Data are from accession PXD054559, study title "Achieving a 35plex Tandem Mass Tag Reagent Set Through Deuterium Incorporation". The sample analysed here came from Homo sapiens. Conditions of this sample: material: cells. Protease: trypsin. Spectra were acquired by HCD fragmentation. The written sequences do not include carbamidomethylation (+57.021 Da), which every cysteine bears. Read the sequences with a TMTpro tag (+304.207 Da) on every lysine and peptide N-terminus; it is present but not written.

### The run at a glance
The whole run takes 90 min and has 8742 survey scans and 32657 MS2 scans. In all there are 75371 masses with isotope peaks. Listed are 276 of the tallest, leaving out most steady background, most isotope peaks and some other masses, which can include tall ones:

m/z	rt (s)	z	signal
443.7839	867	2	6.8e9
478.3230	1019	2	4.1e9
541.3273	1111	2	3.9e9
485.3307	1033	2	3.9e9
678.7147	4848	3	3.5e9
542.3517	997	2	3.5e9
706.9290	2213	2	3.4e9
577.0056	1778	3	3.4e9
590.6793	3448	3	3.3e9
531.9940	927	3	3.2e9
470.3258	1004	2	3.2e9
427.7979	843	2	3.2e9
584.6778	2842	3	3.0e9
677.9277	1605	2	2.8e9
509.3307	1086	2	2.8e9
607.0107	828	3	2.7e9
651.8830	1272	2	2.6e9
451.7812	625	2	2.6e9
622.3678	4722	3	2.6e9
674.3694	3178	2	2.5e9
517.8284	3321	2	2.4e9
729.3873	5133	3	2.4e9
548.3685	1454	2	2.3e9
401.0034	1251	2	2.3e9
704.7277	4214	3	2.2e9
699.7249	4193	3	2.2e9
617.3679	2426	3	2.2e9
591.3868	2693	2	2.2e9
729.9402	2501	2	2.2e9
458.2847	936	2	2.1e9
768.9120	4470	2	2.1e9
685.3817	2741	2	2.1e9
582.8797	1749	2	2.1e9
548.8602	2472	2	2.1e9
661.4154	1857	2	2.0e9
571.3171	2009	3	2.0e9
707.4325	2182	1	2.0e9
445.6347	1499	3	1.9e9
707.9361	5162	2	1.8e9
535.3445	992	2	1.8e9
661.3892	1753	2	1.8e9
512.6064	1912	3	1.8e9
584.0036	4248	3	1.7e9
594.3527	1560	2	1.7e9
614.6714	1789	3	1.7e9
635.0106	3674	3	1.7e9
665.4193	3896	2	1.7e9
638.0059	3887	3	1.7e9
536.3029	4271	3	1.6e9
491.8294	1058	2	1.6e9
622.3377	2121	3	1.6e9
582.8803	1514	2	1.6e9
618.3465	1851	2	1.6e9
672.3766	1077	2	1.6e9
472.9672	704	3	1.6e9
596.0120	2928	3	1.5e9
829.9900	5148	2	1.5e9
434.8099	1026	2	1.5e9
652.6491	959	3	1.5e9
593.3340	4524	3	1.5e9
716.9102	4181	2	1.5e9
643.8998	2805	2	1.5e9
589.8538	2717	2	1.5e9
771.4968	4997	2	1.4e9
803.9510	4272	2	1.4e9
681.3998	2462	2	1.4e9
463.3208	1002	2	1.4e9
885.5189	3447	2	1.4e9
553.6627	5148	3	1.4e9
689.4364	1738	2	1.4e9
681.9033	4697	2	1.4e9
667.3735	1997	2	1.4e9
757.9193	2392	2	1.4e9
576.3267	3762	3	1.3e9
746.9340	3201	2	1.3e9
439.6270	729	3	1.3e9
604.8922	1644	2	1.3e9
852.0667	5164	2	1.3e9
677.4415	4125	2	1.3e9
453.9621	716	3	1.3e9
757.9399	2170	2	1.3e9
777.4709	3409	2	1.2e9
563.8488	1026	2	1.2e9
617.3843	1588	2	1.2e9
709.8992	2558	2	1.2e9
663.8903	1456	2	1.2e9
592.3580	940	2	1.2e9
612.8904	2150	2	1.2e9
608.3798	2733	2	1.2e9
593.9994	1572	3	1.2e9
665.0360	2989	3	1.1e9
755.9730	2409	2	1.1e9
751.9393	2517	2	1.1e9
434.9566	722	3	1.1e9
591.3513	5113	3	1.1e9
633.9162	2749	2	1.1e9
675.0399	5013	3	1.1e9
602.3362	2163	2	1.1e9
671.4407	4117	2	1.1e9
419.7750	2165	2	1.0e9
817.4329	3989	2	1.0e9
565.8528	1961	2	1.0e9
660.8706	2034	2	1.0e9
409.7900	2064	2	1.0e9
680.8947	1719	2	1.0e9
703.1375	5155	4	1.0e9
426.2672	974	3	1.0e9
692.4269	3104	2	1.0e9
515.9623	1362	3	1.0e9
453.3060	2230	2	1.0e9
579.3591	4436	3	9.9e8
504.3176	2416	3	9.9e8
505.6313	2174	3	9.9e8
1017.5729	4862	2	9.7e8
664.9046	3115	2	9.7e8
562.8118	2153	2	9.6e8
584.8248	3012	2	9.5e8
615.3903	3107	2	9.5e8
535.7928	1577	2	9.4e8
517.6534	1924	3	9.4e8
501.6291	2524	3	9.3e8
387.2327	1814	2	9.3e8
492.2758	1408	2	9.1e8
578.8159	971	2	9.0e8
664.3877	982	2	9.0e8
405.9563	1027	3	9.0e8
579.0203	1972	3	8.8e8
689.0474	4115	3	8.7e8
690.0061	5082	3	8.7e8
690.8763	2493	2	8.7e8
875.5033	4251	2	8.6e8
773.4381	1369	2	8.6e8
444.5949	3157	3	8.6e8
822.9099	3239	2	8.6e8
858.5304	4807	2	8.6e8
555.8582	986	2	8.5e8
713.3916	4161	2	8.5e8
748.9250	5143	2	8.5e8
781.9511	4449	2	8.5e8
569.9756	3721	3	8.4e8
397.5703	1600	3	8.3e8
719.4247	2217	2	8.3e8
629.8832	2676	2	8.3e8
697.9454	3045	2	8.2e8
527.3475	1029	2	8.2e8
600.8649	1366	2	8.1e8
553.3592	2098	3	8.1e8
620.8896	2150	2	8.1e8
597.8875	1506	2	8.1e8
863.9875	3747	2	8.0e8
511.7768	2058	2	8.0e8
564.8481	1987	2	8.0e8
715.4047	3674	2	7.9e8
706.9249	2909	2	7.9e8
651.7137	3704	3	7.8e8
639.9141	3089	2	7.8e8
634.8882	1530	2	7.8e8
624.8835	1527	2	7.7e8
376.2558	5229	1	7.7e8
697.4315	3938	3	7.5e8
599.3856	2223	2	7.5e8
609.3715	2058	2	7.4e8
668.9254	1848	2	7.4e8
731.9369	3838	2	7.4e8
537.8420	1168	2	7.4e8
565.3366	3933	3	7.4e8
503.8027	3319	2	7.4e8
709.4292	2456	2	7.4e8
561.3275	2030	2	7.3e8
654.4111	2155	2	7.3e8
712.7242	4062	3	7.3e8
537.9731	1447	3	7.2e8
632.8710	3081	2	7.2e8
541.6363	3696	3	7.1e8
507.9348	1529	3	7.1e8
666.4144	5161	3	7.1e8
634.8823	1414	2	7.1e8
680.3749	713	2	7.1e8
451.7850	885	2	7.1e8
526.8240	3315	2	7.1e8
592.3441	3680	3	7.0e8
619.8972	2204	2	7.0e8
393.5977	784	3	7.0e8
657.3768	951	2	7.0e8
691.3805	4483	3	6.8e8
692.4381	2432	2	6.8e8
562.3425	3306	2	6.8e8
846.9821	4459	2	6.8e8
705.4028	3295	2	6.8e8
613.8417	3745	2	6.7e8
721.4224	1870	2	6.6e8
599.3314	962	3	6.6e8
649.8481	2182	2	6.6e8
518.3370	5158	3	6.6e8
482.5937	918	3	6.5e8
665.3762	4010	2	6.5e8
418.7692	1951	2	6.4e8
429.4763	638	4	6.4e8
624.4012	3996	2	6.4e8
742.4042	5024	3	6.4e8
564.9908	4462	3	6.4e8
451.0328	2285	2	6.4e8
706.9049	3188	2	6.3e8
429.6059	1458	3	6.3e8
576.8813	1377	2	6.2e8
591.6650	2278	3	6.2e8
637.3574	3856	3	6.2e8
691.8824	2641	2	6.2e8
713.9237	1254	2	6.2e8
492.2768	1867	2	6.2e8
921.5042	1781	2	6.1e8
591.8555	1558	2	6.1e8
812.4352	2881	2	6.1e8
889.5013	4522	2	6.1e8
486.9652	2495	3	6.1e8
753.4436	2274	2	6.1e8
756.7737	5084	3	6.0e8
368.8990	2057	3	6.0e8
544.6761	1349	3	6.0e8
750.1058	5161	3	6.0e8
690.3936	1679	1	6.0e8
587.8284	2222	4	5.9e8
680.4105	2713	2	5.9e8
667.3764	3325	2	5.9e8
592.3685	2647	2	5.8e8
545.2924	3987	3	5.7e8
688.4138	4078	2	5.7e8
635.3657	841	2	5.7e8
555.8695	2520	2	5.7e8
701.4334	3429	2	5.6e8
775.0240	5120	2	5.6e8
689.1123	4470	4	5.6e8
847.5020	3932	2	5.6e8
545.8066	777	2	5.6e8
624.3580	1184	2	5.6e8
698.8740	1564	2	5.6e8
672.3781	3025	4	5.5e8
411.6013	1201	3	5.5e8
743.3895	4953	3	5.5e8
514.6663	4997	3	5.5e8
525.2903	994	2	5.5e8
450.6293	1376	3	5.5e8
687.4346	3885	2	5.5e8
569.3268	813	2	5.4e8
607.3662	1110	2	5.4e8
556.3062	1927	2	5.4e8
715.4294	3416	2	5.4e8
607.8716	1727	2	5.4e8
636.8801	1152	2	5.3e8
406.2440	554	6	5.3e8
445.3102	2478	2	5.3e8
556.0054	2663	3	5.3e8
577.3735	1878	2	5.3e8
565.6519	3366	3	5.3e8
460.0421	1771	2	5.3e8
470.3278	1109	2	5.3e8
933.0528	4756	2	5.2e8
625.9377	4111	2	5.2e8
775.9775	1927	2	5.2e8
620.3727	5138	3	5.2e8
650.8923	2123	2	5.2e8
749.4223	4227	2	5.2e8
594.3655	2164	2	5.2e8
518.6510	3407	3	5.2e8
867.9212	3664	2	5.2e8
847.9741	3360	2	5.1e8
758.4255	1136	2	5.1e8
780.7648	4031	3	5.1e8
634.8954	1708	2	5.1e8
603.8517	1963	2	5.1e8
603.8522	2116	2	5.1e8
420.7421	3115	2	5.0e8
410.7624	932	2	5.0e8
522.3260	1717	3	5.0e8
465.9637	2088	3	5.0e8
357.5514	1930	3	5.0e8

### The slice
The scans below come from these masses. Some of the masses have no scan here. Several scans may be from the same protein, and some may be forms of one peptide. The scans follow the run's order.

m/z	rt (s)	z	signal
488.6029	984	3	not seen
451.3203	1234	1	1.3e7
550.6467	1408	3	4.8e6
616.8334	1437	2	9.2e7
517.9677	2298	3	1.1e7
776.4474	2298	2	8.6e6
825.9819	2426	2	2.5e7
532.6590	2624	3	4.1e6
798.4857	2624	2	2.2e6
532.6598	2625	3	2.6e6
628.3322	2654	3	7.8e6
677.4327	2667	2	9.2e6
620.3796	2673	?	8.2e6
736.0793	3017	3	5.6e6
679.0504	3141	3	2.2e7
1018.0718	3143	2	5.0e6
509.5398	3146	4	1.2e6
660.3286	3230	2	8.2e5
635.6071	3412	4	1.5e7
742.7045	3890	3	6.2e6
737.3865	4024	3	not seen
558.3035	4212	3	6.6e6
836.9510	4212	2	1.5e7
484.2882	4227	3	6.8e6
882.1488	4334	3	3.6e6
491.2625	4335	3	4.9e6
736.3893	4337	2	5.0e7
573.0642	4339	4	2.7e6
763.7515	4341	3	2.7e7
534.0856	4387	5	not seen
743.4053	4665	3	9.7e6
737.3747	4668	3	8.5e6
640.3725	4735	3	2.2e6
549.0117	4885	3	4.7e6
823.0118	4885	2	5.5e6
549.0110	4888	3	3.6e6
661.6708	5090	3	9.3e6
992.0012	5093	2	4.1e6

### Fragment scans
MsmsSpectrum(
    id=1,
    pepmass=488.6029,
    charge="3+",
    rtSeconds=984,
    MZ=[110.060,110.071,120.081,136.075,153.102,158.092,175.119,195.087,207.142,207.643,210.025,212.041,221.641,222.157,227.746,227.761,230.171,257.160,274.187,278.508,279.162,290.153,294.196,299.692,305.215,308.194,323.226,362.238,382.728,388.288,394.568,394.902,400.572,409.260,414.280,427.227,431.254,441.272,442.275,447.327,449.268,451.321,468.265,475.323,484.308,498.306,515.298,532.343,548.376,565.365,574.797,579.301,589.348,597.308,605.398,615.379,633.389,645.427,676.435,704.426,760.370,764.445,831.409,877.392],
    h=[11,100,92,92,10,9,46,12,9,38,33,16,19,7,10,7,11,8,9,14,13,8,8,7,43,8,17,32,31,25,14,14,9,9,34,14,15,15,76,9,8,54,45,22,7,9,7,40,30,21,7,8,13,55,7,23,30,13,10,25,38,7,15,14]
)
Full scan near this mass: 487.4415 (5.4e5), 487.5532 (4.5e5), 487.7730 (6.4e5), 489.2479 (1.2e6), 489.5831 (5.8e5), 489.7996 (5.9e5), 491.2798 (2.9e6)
Ranked matches: {"GIGTAYEGHVR": 0.99}
From: Serine/threonine-protein kinase MRCK alpha (CDC42BPA, Q5VT25)
Assignments: y1 at 175.119; y2 at 274.187; y4 at 468.265; y5 at 597.308; y6 at 760.370; y7 at 831.409; b1 at 362.238; b2 at 475.323; b3 at 532.343; b4 at 633.389; b5 at 704.426; y1-NH3 at 158.092; y2-NH3 at 257.160; y5-H2O at 579.301; y5-H2O^2 at 290.153; b4-H2O at 615.379; a2 at 447.327; a4 at 605.398; a5 at 676.435; int. GH at 195.087; Imm-H at 110.071; Imm-Y at 136.075; whole tag at 305.215

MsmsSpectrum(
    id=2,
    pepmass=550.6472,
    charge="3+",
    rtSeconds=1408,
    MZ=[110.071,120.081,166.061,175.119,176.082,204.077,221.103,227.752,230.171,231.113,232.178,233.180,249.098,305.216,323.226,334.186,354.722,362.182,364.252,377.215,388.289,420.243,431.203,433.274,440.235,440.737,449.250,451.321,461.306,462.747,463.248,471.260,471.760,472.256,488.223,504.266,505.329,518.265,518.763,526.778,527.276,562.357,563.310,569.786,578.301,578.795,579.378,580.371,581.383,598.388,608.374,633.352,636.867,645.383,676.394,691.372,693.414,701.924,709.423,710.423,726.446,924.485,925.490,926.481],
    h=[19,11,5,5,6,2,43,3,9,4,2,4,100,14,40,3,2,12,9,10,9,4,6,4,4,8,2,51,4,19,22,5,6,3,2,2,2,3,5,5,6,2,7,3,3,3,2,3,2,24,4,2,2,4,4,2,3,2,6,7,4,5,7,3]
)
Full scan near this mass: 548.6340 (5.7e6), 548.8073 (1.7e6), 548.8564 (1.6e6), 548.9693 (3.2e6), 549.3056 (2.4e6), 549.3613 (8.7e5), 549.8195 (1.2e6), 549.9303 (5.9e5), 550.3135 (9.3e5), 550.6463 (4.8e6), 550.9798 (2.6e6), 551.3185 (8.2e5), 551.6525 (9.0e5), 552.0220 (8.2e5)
Ranked matches: unknown

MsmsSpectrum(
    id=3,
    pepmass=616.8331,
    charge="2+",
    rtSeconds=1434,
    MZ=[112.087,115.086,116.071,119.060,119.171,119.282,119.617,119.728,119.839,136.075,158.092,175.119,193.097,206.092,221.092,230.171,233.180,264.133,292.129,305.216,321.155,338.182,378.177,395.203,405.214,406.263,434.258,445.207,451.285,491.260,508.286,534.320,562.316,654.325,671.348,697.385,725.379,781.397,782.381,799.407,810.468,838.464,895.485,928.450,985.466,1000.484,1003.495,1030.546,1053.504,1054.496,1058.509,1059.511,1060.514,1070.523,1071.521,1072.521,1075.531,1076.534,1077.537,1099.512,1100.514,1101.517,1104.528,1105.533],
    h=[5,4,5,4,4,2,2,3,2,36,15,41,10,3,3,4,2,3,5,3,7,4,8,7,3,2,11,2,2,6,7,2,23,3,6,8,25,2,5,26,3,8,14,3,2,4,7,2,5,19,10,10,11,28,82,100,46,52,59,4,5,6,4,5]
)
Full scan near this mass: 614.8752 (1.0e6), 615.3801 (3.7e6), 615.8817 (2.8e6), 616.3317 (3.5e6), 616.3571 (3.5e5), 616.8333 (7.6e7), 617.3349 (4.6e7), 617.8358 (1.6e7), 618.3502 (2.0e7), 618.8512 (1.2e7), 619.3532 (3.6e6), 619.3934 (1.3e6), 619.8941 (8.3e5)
Ranked matches: {"EQYLGYR": 0.99}
From: Nucleoporin p58/p45 (NUP58, Q9BVL2)
Assignments: y1 at 175.119; y2 at 338.182; y3 at 395.203; y4 at 508.286; y5 at 671.348; y6 at 799.407; b1 at 434.258; b2 at 562.316; b3 at 725.379; b4 at 838.464; b5 at 895.485; y1-NH3 at 158.092; y2-NH3 at 321.155; y3-NH3 at 378.177; y4-NH3 at 491.260; y5-NH3 at 654.325; y6-NH3 at 782.381; a1 at 406.263; a2 at 534.320; a3 at 697.385; a4 at 810.468; int. QYL at 405.214; Imm-R-NH3 at 112.087; Imm-Y at 136.075; whole tag at 305.216

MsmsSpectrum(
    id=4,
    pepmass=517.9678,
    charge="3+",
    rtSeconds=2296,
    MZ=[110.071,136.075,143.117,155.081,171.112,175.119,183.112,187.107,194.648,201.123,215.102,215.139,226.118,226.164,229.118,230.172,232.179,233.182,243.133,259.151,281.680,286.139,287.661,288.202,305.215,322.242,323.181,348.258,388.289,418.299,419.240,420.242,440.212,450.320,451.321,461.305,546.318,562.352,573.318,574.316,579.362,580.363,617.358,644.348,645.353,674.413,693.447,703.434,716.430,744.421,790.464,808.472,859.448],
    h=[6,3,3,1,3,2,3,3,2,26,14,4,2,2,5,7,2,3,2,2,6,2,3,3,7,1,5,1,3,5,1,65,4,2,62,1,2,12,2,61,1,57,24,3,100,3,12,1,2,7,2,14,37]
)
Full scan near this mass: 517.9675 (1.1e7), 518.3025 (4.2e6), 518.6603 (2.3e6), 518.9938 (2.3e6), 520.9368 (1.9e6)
Ranked matches: {"DPGAVDLEK": 0.99}
From: MIF4G domain-containing protein (MIF4GD, A9UHW6)
Assignments: y1 at 451.321; y1^2 at 226.164; y2 at 580.363; y3 at 693.447; y4 at 808.472; b1 at 420.242; b3 at 574.316; b4 at 645.353; b5 at 744.421; b6 at 859.448; y2-H2O at 562.352; y2-H2O^2 at 281.680; y4-H2O at 790.464; a3 at 546.318; a4 at 617.358; a5 at 716.430; int. AV-CO at 143.117; int. PG at 155.081; int. AV at 171.112; int. VD-CO at 187.107; int. DL-CO at 201.123; int. VD at 215.102; int. LE-CO at 215.139; int. PGA at 226.118; int. DL at 229.118; int. LE at 243.133; int. AVD at 286.139; int. PGAVD at 440.212; whole tag at 305.215

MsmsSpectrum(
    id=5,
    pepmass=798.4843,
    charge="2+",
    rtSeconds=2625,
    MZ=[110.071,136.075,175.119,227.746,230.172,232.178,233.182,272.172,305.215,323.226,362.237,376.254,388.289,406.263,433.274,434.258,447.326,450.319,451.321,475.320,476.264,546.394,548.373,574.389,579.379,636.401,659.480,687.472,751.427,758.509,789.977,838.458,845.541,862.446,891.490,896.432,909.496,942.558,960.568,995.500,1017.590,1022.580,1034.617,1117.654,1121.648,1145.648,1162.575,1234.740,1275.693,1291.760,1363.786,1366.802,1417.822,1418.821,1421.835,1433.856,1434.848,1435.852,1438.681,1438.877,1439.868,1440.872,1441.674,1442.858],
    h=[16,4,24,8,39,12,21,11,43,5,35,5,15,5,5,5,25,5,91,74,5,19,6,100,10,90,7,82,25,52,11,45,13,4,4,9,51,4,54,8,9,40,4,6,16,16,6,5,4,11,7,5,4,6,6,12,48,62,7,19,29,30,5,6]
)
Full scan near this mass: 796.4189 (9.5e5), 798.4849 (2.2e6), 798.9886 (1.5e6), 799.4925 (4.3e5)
Ranked matches: {"GLVLASDGQK": 0.99}
From: Isoleucine--tRNA ligase, cytoplasmic (IARS1, P41252)
Assignments: y1 at 451.321; y2 at 579.379; y3 at 636.401; y4 at 751.427; y5 at 838.458; y6 at 909.496; y7 at 1022.580; y8 at 1121.648; y9 at 1234.740; b1 at 362.237; b2 at 475.320; b3 at 574.389; b4 at 687.472; b5 at 758.509; b6 at 845.541; b7 at 960.568; b8 at 1017.590; b9 at 1145.648; y6-H2O at 891.490; b7-H2O at 942.558; a2 at 447.326; a3 at 546.394; a4 at 659.480; a9 at 1117.654; prec-NH3^2 at 789.977; whole tag at 305.215

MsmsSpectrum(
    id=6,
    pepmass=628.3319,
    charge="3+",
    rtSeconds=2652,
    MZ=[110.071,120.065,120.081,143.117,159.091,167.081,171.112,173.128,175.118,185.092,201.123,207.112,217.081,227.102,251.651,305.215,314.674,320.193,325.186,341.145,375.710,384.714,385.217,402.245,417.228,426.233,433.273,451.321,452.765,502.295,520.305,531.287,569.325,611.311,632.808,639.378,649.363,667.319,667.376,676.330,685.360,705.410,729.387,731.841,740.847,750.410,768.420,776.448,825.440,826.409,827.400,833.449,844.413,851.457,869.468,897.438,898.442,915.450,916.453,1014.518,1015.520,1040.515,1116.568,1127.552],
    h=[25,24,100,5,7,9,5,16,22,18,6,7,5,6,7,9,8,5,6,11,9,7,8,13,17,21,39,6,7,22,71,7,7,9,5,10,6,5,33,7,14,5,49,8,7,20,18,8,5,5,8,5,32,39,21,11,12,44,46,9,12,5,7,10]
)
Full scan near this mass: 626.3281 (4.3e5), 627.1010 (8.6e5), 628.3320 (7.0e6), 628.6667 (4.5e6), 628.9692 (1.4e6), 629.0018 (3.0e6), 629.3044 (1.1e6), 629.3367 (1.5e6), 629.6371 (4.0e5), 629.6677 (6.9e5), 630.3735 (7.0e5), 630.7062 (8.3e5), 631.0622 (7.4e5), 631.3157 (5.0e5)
Ranked matches: {"QSFTTVADTPENLR": 0.99}
From: Isoform 2 of Nebulette (NEBL, O76041-2)
Assignments: y1 at 175.118; y3 at 402.245; y4 at 531.287; y5^2 at 314.674; y6 at 729.387; y7 at 844.413; y8 at 915.450; y9 at 1014.518; b1 at 433.273; b2 at 520.305; b3 at 667.376; b4 at 768.420; b5 at 869.468; y3-NH3 at 385.217; y5-NH3 at 611.311; y7-H2O at 826.409; y8-H2O at 897.438; b2-H2O at 502.295; b3-H2O at 649.363; b4-H2O at 750.410; b5-H2O at 851.457; a3 at 639.378; int. VA-CO at 143.117; int. VA at 171.112; int. TV-CO at 173.128; int. TV at 201.123; int. DT at 217.081; int. PE at 227.102; int. PEN at 341.145; Imm-F at 120.081; whole tag at 305.215; y8-H2O iso1 at 898.442; y8 iso1 at 916.453; y9 iso1 at 1015.520

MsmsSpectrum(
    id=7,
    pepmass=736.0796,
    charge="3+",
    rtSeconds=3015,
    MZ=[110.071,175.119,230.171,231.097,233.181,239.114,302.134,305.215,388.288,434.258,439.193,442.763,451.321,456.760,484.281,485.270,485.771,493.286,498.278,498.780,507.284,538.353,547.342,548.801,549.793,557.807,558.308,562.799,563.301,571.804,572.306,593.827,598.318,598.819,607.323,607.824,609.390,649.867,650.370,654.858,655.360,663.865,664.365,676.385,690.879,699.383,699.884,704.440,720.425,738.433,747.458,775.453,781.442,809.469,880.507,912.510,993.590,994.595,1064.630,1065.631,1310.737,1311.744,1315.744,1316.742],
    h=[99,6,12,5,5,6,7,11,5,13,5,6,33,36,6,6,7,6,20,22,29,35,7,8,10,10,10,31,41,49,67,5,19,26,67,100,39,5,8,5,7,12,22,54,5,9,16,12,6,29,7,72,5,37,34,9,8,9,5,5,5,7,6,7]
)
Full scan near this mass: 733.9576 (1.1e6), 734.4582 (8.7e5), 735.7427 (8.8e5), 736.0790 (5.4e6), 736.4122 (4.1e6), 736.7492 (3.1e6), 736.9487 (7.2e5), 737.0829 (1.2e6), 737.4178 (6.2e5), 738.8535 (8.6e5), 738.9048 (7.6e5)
Ranked matches: {"ELEVHTEALAAEASK": 0.99}
From: Serine/threonine-protein kinase MRCK alpha (CDC42BPA, Q5VT25)
Assignments: y1 at 451.321; y2 at 538.353; y3 at 609.390; y4 at 738.433; y5 at 809.469; y6 at 880.507; y7 at 993.590; y8 at 1064.630; b1 at 434.258; b2 at 547.342; b3 at 676.385; b4 at 775.453; b5 at 912.510; b5^2 at 456.760; b6^2 at 507.284; b7^2 at 571.804; b8^2 at 607.323; b9^2 at 663.865; b10^2 at 699.383; y4-H2O at 720.425; b6-H2O^2 at 498.278; b7-H2O^2 at 562.799; b8-H2O^2 at 598.318; b9-H2O^2 at 654.858; a4 at 747.458; int. TE at 231.097; int. HT at 239.114; int. TEA at 302.134; int. HTEA at 439.193; Imm-H at 110.071; whole tag at 305.215; b6-H2O^2 iso1 at 498.780; b7-H2O^2 iso1 at 563.301; b7^2 iso1 at 572.306; b8-H2O^2 iso1 at 598.819; b8^2 iso1 at 607.824; b9-H2O^2 iso1 at 655.360; y7 iso1 at 994.595; y8 iso1 at 1065.631

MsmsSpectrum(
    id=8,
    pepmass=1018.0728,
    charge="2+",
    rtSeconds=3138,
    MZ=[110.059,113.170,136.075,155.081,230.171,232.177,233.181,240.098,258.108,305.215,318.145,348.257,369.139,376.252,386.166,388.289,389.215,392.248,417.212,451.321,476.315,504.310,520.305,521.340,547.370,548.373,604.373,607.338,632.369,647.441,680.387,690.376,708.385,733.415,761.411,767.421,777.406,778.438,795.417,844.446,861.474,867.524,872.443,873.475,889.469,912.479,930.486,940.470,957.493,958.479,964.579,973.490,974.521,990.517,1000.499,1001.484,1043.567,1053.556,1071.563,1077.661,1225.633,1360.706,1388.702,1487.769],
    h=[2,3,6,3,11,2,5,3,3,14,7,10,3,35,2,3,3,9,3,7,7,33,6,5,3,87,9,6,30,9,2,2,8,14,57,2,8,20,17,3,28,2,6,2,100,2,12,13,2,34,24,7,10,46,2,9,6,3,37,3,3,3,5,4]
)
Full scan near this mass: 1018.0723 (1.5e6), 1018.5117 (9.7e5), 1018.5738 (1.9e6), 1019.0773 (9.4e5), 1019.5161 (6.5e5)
Ranked matches: {"SQSTSYLPGYVPK": 0.99}
From: Large ribosomal subunit protein bL21m (MRPL21, Q7Z2W9)
Assignments: y1 at 451.321; y2 at 548.373; y3 at 647.441; y5 at 867.524; y6 at 964.579; y7 at 1077.661; b1 at 392.248; b2 at 520.305; b3 at 607.338; b4 at 708.385; b5 at 795.417; b6 at 958.479; b7 at 1071.563; b9 at 1225.633; b10 at 1388.702; b11 at 1487.769; b4-H2O at 690.376; b5-H2O at 777.406; b6-H2O at 940.470; b7-H2O at 1053.556; a4 at 680.387; a5 at 767.421; a6 at 930.486; a7 at 1043.567; a10 at 1360.706; int. PGY at 318.145; int. PGYV at 417.212; Imm-Y at 136.075; whole tag at 305.215

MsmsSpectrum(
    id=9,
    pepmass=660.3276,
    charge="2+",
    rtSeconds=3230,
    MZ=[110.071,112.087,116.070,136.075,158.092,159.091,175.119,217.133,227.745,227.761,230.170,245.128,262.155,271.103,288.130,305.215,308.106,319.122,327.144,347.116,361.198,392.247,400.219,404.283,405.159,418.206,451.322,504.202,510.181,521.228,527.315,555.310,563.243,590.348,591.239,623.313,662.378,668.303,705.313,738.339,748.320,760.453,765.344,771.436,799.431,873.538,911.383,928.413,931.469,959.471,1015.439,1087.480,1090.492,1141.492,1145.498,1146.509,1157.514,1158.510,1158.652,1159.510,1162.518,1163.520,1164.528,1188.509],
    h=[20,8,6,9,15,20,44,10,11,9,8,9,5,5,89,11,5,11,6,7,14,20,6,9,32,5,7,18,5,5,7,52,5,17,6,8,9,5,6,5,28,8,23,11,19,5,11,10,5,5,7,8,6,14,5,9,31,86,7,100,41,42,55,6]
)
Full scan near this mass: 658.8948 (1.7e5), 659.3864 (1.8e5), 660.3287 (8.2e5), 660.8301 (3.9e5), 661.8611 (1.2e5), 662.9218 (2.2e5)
Ranked matches: {"SYPFCWR": 0.99}
From: Isoleucine--tRNA ligase, cytoplasmic (IARS1, P41252)
Assignments: y1 at 175.119; y2 at 361.198; y3 at 521.228; y4 at 668.303; y5 at 765.344; y6 at 928.413; b1 at 392.247; b2 at 555.310; b4 at 799.431; y1-NH3 at 158.092; y3-NH3 at 504.202; y5-NH3 at 748.320; y6-NH3 at 911.383; a2 at 527.315; a4 at 771.436; int. PFC at 405.159; int. PFCW at 591.239; Imm-R-NH3 at 112.087; Imm-Y at 136.075; Imm-W at 159.091; whole tag at 305.215

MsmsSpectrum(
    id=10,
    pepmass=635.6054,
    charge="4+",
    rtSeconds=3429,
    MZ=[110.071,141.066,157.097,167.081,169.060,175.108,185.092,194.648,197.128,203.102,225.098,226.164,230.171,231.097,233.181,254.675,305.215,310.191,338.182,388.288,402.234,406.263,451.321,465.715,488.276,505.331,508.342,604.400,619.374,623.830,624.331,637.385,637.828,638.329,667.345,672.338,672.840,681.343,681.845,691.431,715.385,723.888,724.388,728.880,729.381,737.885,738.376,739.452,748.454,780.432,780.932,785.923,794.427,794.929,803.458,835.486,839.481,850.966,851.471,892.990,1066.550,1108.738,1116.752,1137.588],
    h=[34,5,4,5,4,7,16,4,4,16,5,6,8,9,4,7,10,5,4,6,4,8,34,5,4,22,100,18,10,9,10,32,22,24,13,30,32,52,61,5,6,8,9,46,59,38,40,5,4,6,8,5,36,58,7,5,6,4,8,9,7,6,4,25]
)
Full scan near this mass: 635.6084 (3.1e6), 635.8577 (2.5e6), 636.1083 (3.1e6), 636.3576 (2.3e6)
Ranked matches: {"TVVSGSCAAHSLLITTEGK": 0.99}
From: Protein RCC2 (RCC2, Q9P258)
Assignments: y1 at 451.321; y1^2 at 226.164; y2 at 508.342; y2^2 at 254.675; y3 at 637.385; y5 at 839.481; b1 at 406.263; b2 at 505.331; b3 at 604.400; b4 at 691.431; b5 at 748.454; b6 at 835.486; b8 at 1066.550; b9 at 1137.588; b10^2 at 637.828; b11^2 at 681.343; b12^2 at 737.885; b13^2 at 794.427; b14^2 at 850.966; y3-H2O at 619.374; y3-H2O^2 at 310.191; b11-H2O^2 at 672.338; b12-H2O^2 at 728.880; int. TT-CO at 175.108; int. TT-H2O at 185.092; int. TT at 203.102; int. HS at 225.098; int. TE at 231.097; int. HSL at 338.182; Imm-H at 110.071; whole tag at 305.215; b10^2 iso1 at 638.329; b11-H2O^2 iso1 at 672.840; b11^2 iso1 at 681.845; b12-H2O^2 iso1 at 729.381; b13^2 iso1 at 794.929

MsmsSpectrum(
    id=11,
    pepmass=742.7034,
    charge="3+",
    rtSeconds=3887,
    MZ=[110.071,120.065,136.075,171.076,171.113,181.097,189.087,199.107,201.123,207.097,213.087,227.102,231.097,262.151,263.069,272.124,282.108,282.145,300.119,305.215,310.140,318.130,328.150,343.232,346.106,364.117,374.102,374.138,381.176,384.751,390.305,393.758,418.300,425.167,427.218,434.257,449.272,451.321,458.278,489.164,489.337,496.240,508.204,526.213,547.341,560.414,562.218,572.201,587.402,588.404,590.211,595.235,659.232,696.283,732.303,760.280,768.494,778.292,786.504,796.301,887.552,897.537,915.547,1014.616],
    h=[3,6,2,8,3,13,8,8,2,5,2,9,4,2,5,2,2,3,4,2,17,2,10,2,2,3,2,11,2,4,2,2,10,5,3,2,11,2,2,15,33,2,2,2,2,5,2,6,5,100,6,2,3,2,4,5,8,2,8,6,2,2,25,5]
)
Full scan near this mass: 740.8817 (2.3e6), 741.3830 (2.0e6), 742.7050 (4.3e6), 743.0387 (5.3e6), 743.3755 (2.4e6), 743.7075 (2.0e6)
Ranked matches: {"LAVPTEVSTEVPEM(+15.99)DTST": 0.99}
From: Zinc finger protein 593 (ZNF593, O00488)
Assignments: y1 at 120.065; y2 at 207.097; y7 at 796.301; b1 at 418.300; b2 at 489.337; b3 at 588.404; b5 at 786.504; b6 at 915.547; b7 at 1014.616; y2-H2O at 189.087; y7-CH4SO at 732.303; y7-H2O at 778.292; b5-H2O at 768.494; b6-H2O at 897.537; a1 at 390.305; a3 at 560.414; a6 at 887.552; int. AV at 171.113; int. PT-H2O at 181.097; int. PT at 199.107; int. TE-H2O at 213.087; int. PE at 227.102; int. TE at 231.097; int. M(+15.99)D at 263.069; int. STE-H2O at 300.119; int. PTE-H2O at 310.140; int. STE at 318.130; int. PTE at 328.150; int. M(+15.99)DT-H2O at 346.106; int. M(+15.99)DT at 364.117; int. PEM(+15.99) at 374.138; int. VPTE at 427.218; int. PEM(+15.99)D at 489.164; int. PEM(+15.99)DT at 590.211; whole tag at 305.215

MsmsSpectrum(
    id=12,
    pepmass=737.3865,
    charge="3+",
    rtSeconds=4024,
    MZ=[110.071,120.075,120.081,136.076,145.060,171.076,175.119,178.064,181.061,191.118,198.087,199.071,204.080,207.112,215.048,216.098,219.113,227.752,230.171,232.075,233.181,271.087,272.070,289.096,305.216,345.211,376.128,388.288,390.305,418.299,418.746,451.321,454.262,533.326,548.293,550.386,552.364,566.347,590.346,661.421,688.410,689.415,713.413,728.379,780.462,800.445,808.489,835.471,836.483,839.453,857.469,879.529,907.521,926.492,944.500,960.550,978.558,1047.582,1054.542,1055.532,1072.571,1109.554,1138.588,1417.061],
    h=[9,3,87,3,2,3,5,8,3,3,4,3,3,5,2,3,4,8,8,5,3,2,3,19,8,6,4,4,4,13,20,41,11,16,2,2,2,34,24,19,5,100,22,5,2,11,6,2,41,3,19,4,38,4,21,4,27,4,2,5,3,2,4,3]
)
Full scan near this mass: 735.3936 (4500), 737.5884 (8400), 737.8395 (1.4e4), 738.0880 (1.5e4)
Ranked matches: {"IDGVFAACQSGSFDK": 0.99}
From: Replication factor C subunit 4 (RFC4, P35249)
Assignments: y1 at 451.321; y2 at 566.347; y3 at 713.413; y4 at 800.445; y5 at 857.469; y6 at 944.500; b1 at 418.299; b2 at 533.326; b3 at 590.346; b4 at 689.415; b5 at 836.483; b6 at 907.521; b7 at 978.558; b8 at 1138.588; y5-H2O at 839.453; y6-H2O at 926.492; y7-H2O at 1054.542; y7-NH3 at 1055.532; b7-H2O at 960.550; a1 at 390.305; a4 at 661.421; a5 at 808.489; a6 at 879.529; int. SG at 145.060; int. FA-CO at 191.118; int. QS-H2O at 198.087; int. AC-CO at 204.080; int. QS at 216.098; int. FA at 219.113; int. AC at 232.075; int. CQ at 289.096; int. CQS at 376.128; Imm-F at 120.081; whole tag at 305.216

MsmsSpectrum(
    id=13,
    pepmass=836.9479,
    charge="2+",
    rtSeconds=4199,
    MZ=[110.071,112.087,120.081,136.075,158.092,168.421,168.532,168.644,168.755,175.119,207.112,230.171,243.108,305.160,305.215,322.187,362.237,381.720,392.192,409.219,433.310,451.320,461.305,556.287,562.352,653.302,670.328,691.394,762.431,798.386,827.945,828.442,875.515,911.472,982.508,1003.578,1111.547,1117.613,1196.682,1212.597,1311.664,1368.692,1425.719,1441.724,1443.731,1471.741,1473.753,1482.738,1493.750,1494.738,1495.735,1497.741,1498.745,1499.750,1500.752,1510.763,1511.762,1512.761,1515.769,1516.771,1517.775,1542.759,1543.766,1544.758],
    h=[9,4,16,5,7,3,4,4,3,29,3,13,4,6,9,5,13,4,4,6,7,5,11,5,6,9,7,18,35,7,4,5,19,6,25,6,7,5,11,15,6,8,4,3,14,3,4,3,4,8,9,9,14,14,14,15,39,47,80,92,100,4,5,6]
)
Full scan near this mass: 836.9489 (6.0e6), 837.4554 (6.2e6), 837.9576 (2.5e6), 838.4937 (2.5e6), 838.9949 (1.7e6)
Ranked matches: {"GVTEAIQNFSFR": 0.90}
From: CLIP-associating protein 2 (CLASP2, O75122)
Assignments: y1 at 175.119; y2 at 322.187; y3 at 409.219; y4 at 556.287; y5 at 670.328; y6 at 798.386; y7 at 911.472; y8 at 982.508; y9 at 1111.547; y10 at 1212.597; y11 at 1311.664; b1 at 362.237; b2 at 461.305; b3 at 562.352; b4 at 691.394; b5 at 762.431; b6 at 875.515; b7 at 1003.578; b8 at 1117.613; y1-NH3 at 158.092; y2-NH3 at 305.160; y3-NH3 at 392.192; y5-NH3 at 653.302; a2 at 433.310; prec-H2O^2 at 827.945; prec-NH3^2 at 828.442; Imm-R-NH3 at 112.087; Imm-F at 120.081; whole tag at 305.215

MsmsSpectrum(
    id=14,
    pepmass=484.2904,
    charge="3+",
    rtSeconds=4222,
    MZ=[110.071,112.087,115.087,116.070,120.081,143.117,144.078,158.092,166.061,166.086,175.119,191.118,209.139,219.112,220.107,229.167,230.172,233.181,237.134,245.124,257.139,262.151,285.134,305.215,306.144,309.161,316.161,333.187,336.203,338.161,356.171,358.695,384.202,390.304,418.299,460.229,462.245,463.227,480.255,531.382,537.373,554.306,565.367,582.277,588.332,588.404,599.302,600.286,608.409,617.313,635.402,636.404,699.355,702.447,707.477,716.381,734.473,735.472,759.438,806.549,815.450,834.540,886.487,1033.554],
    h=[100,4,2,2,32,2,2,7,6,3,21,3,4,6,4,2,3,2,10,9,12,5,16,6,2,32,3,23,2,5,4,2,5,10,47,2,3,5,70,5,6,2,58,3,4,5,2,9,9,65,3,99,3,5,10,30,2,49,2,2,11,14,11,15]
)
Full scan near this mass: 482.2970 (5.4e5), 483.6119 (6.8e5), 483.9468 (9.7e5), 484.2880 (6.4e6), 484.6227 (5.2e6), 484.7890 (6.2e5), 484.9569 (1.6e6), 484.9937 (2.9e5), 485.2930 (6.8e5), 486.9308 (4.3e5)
Ranked matches: {"LFAVVHFASR": 0.99}
From: Large ribosomal subunit protein bL21m (MRPL21, Q7Z2W9)
Assignments: y1 at 175.119; y2 at 262.151; y3 at 333.187; y4 at 480.255; y5 at 617.313; y5^2 at 309.161; y6 at 716.381; y6^2 at 358.695; y7 at 815.450; y8 at 886.487; y9 at 1033.554; b1 at 418.299; b2 at 565.367; b3 at 636.404; b4 at 735.472; b5 at 834.540; y1-NH3 at 158.092; y2-NH3 at 245.124; y3-NH3 at 316.161; y4-H2O at 462.245; y4-NH3 at 463.227; y5-H2O at 599.302; y5-NH3 at 600.286; y6-NH3 at 699.355; a1 at 390.304; a2 at 537.373; a3 at 608.409; a4 at 707.477; a5 at 806.549; int. FA-CO at 191.118; int. VH-CO at 209.139; int. FA at 219.112; int. VH at 237.134; int. HF-CO at 257.139; int. HF at 285.134; int. FAS at 306.144; int. VVH at 336.203; int. HFA at 356.171; int. VHF at 384.202; Imm-H at 110.071; Imm-R-NH3 at 112.087; Imm-F at 120.081; whole tag at 305.215

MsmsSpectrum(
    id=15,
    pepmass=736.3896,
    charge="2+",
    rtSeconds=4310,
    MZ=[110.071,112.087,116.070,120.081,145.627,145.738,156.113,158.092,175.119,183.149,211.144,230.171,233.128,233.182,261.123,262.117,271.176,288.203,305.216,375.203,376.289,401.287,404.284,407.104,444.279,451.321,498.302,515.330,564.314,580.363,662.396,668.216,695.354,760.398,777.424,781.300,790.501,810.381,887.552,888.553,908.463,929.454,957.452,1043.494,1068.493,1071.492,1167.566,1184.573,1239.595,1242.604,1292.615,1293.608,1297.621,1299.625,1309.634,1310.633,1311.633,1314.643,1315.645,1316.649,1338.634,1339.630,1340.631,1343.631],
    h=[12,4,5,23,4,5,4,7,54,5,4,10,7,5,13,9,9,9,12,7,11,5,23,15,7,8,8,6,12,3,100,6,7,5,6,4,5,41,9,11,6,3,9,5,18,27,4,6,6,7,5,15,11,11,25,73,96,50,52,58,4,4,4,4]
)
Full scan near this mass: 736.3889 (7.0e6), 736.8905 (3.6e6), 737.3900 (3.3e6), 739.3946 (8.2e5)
Ranked matches: {"VCMDFNIIR": 0.99}
From: Isoleucine--tRNA ligase, cytoplasmic (IARS1, P41252)
Assignments: y1 at 175.119; y2 at 288.203; y3 at 401.287; y4 at 515.330; y5 at 662.396; y6 at 777.424; y7 at 908.463; y8 at 1068.493; b1 at 404.284; b2 at 564.314; b3 at 695.354; b4 at 810.381; b5 at 957.452; b6 at 1071.492; b7 at 1184.573; y1-NH3 at 158.092; y2-NH3 at 271.176; y4-NH3 at 498.302; y6-NH3 at 760.398; a1 at 376.289; a5 at 929.454; a6 at 1043.494; int. FNI at 375.203; int. CMD at 407.104; Imm-R-NH3 at 112.087; Imm-F at 120.081; whole tag at 305.216

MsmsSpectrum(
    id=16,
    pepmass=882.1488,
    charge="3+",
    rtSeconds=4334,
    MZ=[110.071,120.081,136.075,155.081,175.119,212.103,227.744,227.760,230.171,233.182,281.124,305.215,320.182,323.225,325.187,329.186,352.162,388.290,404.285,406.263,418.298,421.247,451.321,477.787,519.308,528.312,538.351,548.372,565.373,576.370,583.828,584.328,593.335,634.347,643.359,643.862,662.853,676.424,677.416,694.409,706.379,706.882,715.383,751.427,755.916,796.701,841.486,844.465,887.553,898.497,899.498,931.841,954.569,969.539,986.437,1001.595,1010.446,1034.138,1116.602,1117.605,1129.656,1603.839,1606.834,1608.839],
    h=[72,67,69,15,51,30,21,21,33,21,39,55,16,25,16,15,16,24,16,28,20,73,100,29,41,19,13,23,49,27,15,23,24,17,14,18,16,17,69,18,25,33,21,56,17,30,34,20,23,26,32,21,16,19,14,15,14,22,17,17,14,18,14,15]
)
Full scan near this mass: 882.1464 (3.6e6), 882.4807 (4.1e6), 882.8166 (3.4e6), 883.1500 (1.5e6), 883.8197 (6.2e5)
Ranked matches: {"NHTLALTETGSVFAFGENK": 0.99}
From: Protein RCC2 (RCC2, Q9P258)
Assignments: y1 at 451.321; y3 at 694.409; y4 at 751.427; y5 at 898.497; y6 at 969.539; y7 at 1116.602; b3^2 at 329.186; b5 at 841.486; b5^2 at 421.247; b6 at 954.569; b6^2 at 477.787; b7^2 at 528.312; b9^2 at 643.359; b11^2 at 715.383; b3-H2O^2 at 320.182; b7-H2O^2 at 519.308; b8-H2O^2 at 583.828; b9-H2O^2 at 634.347; b11-H2O^2 at 706.379; b12-H2O^2 at 755.916; Imm-H at 110.071; Imm-F at 120.081; whole tag at 305.215; b9^2 iso1 at 643.862; b11-H2O^2 iso1 at 706.882; y7 iso1 at 1117.605

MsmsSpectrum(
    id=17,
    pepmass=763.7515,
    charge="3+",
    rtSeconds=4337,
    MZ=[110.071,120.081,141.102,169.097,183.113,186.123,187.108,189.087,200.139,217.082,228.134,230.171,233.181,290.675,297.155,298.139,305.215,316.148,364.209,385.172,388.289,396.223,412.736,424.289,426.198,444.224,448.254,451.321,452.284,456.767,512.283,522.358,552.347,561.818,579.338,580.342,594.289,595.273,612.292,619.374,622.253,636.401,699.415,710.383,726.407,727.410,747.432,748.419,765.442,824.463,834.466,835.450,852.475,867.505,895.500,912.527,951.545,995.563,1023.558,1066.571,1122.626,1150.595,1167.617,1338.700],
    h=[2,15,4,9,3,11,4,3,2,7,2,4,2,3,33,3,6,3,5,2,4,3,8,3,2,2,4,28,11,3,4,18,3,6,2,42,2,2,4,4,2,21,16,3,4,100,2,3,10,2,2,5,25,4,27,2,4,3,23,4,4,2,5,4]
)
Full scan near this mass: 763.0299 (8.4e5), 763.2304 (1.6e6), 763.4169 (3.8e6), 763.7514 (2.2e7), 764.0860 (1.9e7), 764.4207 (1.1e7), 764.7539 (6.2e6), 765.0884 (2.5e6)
Ranked matches: {"FQFPAQVTDVSENAK": 0.99}
From: Serine/threonine-protein kinase MRCK alpha (CDC42BPA, Q5VT25)
Assignments: y1 at 451.321; y2 at 522.358; y3 at 636.401; y4 at 765.442; y5 at 852.475; y6 at 951.545; y7 at 1066.571; y8 at 1167.617; b1 at 452.284; b2 at 580.342; b3 at 727.410; b4 at 824.463; b5 at 895.500; b6 at 1023.558; b7 at 1122.626; b9 at 1338.700; y3-NH3 at 619.374; y4-H2O at 747.432; y4-NH3 at 748.419; y5-H2O at 834.466; y5-NH3 at 835.450; y8-NH3 at 1150.595; b3-NH3 at 710.383; a1 at 424.289; a2 at 552.347; a3 at 699.415; a5 at 867.505; a6 at 995.563; int. PA-CO at 141.102; int. PA at 169.097; int. VS at 187.108; int. TD-CO at 189.087; int. QV-CO at 200.139; int. TD at 217.082; int. QV at 228.134; int. PAQ at 297.155; int. VTD-H2O at 298.139; int. VTD at 316.148; int. PAQV at 396.223; int. QFPA at 444.224; Imm-F at 120.081; whole tag at 305.215

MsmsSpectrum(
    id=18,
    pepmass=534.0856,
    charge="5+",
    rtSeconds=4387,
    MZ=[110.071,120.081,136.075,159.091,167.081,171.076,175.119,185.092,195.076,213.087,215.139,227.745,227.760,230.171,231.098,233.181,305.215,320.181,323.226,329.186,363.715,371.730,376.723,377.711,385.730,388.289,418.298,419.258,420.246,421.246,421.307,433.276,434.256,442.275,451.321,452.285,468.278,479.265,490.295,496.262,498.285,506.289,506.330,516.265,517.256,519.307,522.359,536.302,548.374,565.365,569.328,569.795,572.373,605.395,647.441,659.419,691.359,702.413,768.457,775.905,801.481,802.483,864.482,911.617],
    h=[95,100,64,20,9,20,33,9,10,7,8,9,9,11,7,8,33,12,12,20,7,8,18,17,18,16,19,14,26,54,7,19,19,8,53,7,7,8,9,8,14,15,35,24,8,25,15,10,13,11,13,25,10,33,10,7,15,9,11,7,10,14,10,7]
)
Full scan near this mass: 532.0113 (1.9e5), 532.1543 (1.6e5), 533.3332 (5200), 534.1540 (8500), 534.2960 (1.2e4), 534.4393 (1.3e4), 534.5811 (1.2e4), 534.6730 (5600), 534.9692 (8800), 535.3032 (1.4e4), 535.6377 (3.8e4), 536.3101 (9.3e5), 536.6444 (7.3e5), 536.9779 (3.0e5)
Against scan 16, this peptide measures about 21.97 Da heavier. The peaks in common include that scan's b3^2, b5^2 and y1.
Ranked matches: {"NHTLALTETGSVFAFGENK with a sodium ion in place of a proton (+21.982 Da) (unlocalised)": 0.90}
From: Protein RCC2 (RCC2, Q9P258)
Assignments: y1 at 451.321; y2 at 565.365; y6^2 at 496.262; y7^2 at 569.795; y10^2 at 691.359; b1 at 419.258; b3^2 at 329.186; b4^2 at 385.730; b5^2 at 421.246; b3-H2O^2 at 320.181; b4-H2O^2 at 376.723; b7-H2O^2 at 519.307; Imm-H at 110.071; Imm-F at 120.081; whole tag at 305.215

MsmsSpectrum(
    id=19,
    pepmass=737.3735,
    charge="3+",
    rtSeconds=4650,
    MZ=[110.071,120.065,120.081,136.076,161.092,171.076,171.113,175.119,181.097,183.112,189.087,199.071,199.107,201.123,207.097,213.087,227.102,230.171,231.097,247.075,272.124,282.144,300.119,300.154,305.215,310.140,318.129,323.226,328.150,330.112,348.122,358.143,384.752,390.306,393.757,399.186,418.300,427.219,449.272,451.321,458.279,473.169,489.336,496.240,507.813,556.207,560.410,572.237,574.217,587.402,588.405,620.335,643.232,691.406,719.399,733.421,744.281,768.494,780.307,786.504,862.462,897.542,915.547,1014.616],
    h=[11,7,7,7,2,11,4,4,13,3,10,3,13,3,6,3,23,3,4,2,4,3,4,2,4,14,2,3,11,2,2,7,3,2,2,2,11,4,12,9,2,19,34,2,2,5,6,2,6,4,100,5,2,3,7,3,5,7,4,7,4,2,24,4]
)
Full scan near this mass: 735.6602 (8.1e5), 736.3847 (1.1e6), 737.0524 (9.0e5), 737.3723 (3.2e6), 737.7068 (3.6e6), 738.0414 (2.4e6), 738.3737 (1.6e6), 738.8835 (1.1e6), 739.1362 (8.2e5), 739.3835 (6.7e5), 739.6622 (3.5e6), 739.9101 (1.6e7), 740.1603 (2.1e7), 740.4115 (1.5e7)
Relative to scan 11, the neutral mass is about 15.99 Da lighter. Recurring here: scan 11's b1, b2, b3, b5, b6, b7, y1 and y2. Moved by the same mass: that scan's y7 to 780.307.
Ranked matches: {"LAVPTEVSTEVPEMDTST": 0.99}
From: Zinc finger protein 593 (ZNF593, O00488)
Assignments: y1 at 120.065; y2 at 207.097; y7 at 780.307; b1 at 418.300; b2 at 489.336; b3 at 588.405; b5 at 786.504; b6 at 915.547; b7 at 1014.616; y2-H2O at 189.087; b5-H2O at 768.494; b6-H2O at 897.542; a1 at 390.306; a3 at 560.410; int. AV at 171.113; int. PT-H2O at 181.097; int. PT at 199.107; int. TE-H2O at 213.087; int. PE at 227.102; int. TE at 231.097; int. MD at 247.075; int. STE-H2O at 300.119; int. PTE-H2O at 310.140; int. STE at 318.129; int. PTE at 328.150; int. MDT-H2O at 330.112; int. MDT at 348.122; int. PEM at 358.143; int. VPTE at 427.219; int. PEMD at 473.169; int. PEMDT at 574.217; whole tag at 305.215

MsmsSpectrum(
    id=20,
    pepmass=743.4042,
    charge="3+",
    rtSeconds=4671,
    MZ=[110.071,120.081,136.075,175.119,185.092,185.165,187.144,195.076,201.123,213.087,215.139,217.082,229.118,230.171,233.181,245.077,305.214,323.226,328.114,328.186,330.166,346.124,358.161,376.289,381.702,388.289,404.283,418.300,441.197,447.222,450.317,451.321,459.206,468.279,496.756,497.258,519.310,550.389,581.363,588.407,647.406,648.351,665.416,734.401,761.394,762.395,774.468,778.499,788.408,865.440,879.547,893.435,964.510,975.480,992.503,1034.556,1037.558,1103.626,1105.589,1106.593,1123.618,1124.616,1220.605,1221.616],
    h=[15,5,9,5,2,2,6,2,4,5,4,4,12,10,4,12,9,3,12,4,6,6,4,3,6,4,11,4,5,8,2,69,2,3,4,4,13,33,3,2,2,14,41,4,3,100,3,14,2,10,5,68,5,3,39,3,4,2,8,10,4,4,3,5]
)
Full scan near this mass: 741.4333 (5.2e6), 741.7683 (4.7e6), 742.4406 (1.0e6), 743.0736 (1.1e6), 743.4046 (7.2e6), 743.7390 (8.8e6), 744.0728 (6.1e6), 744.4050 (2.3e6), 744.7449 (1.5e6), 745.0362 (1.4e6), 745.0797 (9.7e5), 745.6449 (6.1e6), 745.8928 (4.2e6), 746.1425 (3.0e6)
Ranked matches: {"VDENMVIDETLDVK": 0.99}
From: Amyloid beta precursor like protein 2 (APLP2, Q06481)
Assignments: y1 at 451.321; y2 at 550.389; y3 at 665.416; y4 at 778.499; y5 at 879.547; y7 at 1123.618; b1 at 404.283; b2 at 519.310; b3 at 648.351; b4 at 762.395; b5 at 893.435; b6 at 992.503; b7 at 1105.589; b8 at 1220.605; y3-H2O at 647.406; y7-NH3 at 1106.593; b6-NH3 at 975.480; a1 at 376.289; a4 at 734.401; a5 at 865.440; a6 at 964.510; int. TL-CO at 187.144; int. ID-CO at 201.123; int. TL at 215.139; int. DE-CO at 217.082; int. ID at 229.118; int. DE at 245.077; int. DET-H2O at 328.114; int. VID at 328.186; int. TLD at 330.166; int. DET at 346.124; int. IDE at 358.161; int. IDET at 459.206; whole tag at 305.214; y7 iso1 at 1124.616

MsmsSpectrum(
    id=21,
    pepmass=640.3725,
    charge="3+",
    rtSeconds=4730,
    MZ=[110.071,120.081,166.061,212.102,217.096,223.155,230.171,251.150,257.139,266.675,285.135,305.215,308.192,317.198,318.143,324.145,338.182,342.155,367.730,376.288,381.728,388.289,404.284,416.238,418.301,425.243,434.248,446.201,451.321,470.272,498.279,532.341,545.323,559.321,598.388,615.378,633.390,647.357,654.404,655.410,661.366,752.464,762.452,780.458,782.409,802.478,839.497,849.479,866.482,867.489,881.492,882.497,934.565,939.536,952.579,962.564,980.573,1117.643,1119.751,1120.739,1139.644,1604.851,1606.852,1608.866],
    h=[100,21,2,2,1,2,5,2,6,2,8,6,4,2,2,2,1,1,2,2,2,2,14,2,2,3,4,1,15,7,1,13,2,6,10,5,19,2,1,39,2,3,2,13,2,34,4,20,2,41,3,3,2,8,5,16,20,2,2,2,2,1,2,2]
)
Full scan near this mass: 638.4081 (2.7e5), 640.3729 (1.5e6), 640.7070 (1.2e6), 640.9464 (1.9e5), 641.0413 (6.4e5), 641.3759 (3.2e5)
Ranked matches: {"VQTFSIHFGFK": 0.99}
From: Cell division control protein 45 homolog (CDC45, O75419)
Assignments: y1 at 451.321; y2 at 598.388; y3 at 655.410; y4 at 802.478; y5 at 939.536; y5^2 at 470.272; y7 at 1139.644; b1 at 404.284; b2 at 532.341; b3 at 633.390; b4 at 780.458; b5 at 867.489; b6 at 980.573; b7 at 1117.643; b7^2 at 559.321; b9^2 at 661.366; b3-H2O at 615.378; b4-H2O at 762.452; b5-H2O at 849.479; b6-H2O at 962.564; a1 at 376.288; a4 at 752.464; a5 at 839.497; a6 at 952.579; int. IH-CO at 223.155; int. IH at 251.150; int. HF-CO at 257.139; int. HF at 285.135; int. SIH at 338.182; int. HFG at 342.155; Imm-H at 110.071; Imm-F at 120.081; whole tag at 305.215

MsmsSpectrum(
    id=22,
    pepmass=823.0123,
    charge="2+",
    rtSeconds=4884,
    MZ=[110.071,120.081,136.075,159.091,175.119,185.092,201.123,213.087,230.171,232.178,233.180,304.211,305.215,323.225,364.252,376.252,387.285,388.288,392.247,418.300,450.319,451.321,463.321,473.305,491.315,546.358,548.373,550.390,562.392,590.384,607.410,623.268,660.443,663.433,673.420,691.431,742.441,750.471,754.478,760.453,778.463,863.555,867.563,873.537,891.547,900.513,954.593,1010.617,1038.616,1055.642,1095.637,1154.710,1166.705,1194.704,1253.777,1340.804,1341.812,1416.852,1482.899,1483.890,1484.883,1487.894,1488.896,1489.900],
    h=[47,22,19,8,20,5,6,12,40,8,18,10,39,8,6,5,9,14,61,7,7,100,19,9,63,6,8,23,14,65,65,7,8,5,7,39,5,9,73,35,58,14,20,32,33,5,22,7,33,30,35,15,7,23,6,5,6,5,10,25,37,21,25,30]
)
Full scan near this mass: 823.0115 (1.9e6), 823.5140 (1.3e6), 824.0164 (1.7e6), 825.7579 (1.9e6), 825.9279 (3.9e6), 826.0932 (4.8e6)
Ranked matches: {"SVVTSIFGVK": 0.99}
From: Isoleucine--tRNA ligase, cytoplasmic (IARS1, P41252)
Assignments: y1 at 451.321; y2 at 550.390; y3 at 607.410; y4 at 754.478; y5 at 867.563; y6 at 954.593; y7 at 1055.642; y8 at 1154.710; y9 at 1253.777; b1 at 392.247; b2 at 491.315; b3 at 590.384; b4 at 691.431; b5 at 778.463; b6 at 891.547; b7 at 1038.616; b8 at 1095.637; b9 at 1194.704; b2-H2O at 473.305; b4-H2O at 673.420; b5-H2O at 760.453; b6-H2O at 873.537; a1 at 364.252; a2 at 463.321; a3 at 562.392; a4 at 663.433; a5 at 750.471; a6 at 863.555; a7 at 1010.617; a9 at 1166.705; int. VT at 201.123; Imm-F at 120.081; whole tag at 305.215

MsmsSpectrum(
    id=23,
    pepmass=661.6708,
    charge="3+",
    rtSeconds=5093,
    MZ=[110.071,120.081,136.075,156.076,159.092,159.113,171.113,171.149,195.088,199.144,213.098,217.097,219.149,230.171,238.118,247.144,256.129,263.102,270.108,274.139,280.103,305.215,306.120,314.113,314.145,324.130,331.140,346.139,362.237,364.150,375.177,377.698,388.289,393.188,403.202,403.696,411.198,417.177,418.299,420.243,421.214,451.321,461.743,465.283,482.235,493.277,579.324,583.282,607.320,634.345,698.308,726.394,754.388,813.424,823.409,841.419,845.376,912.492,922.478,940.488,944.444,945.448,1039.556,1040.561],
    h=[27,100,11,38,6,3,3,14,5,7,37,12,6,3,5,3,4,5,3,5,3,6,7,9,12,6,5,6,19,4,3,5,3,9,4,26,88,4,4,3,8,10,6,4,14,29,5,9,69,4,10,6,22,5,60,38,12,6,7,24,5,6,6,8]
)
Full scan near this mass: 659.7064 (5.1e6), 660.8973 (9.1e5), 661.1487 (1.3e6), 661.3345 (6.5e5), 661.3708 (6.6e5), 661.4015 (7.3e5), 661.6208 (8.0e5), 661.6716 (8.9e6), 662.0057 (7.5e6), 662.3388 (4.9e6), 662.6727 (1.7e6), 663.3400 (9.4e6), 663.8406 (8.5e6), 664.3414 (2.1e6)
Ranked matches: {"GMNFSVVVFDTAPTGH": 0.99}
From: ATPase GET3 (GET3, O43681)
Assignments: y1 at 156.076; y2 at 213.098; y3 at 314.145; y4 at 411.198; y5 at 482.235; y6 at 583.282; y7 at 698.308; y8 at 845.376; y9 at 944.444; b1 at 362.237; b2 at 493.277; b3 at 607.320; b4 at 754.388; b5 at 841.419; b6 at 940.488; b7 at 1039.556; y2-H2O at 195.088; y4-H2O at 393.188; b5-H2O at 823.409; b6-H2O at 922.478; a2 at 465.283; a3 at 579.324; a4 at 726.394; a5 at 813.424; a6 at 912.492; int. VV-CO at 171.149; int. VV at 199.144; int. VF-CO at 219.149; int. PTG-H2O at 238.118; int. VF at 247.144; int. PTG at 256.129; int. FD at 263.102; int. FDT-H2O at 346.139; int. FDT at 364.150; Imm-H at 110.071; Imm-F at 120.081; whole tag at 305.215; y9 iso1 at 945.448; b7 iso1 at 1040.561

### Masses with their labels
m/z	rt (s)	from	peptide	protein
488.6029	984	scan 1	GIGTAYEGHVR	CDC42BPA
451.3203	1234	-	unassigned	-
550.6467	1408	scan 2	unassigned	-
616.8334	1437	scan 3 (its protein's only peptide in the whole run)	EQYLGYR	NUP58 (rests on one peptide)
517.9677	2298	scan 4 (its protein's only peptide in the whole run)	DPGAVDLEK	MIF4GD (rests on one peptide)
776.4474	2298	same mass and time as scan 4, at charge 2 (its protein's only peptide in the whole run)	DPGAVDLEK	MIF4GD (rests on one peptide)
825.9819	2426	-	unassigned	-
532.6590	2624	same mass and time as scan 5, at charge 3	GLVLASDGQK	IARS1
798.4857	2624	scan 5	GLVLASDGQK	IARS1
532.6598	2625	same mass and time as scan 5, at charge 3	GLVLASDGQK	IARS1
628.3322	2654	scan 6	QSFTTVADTPENLR	NEBL
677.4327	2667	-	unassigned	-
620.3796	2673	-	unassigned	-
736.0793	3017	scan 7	ELEVHTEALAAEASK	CDC42BPA
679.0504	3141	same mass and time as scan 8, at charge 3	SQSTSYLPGYVPK	MRPL21
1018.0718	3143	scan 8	SQSTSYLPGYVPK	MRPL21
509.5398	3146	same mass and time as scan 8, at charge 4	SQSTSYLPGYVPK	MRPL21
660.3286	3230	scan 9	SYPFCWR	IARS1
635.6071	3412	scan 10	TVVSGSCAAHSLLITTEGK	RCC2
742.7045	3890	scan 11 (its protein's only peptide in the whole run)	LAVPTEVSTEVPEM(+15.99)DTST	ZNF593 (rests on one peptide)
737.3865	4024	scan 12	IDGVFAACQSGSFDK	RFC4
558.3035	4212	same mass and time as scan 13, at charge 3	GVTEAIQNFSFR	CLASP2
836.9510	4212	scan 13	GVTEAIQNFSFR	CLASP2
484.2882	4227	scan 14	LFAVVHFASR	MRPL21
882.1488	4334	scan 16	NHTLALTETGSVFAFGENK	RCC2
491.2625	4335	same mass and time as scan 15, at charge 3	VCMDFNIIR	IARS1
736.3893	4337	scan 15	VCMDFNIIR	IARS1
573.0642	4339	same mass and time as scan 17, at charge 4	FQFPAQVTDVSENAK	CDC42BPA
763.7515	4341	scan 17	FQFPAQVTDVSENAK	CDC42BPA
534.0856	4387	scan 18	NHTLALTETGSVFAFGENK plus a sodium ion in place of a proton (+21.982 Da), site not determined	RCC2
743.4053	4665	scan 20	VDENMVIDETLDVK	APLP2
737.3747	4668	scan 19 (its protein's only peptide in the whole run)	LAVPTEVSTEVPEMDTST	ZNF593 (rests on one peptide)
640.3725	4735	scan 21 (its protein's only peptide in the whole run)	VQTFSIHFGFK	CDC45 (rests on one peptide)
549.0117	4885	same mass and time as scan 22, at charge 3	SVVTSIFGVK	IARS1
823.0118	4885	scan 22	SVVTSIFGVK	IARS1
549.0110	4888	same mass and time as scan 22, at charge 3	SVVTSIFGVK	IARS1
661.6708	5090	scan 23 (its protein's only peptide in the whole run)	GMNFSVVVFDTAPTGH	GET3 (rests on one peptide)
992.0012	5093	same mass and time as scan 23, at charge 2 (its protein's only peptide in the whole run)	GMNFSVVVFDTAPTGH	GET3 (rests on one peptide)

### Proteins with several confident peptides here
- Scans 1, 7 and 17: 3 peptides of Serine/threonine-protein kinase MRCK alpha (CDC42BPA, Q5VT25). These scans cover residues 301-315, 630-644 and 1080-1090 of its 1732 residues.
- Scans 5, 9, 15 and 22: 4 peptides of Isoleucine--tRNA ligase, cytoplasmic (IARS1, P41252). These scans cover residues 335-343, 396-402, 591-600 and 1116-1125 of its 1262 residues.
- Scans 8 and 14: 2 peptides of Large ribosomal subunit protein bL21m (MRPL21, Q7Z2W9). These scans cover residues 41-53 and 95-104 of its 205 residues.
- Scans 10, 16 and 18: 2 peptides of Protein RCC2 (RCC2, Q9P258). These scans cover residues 152-170 and 212-230 of its 522 residues.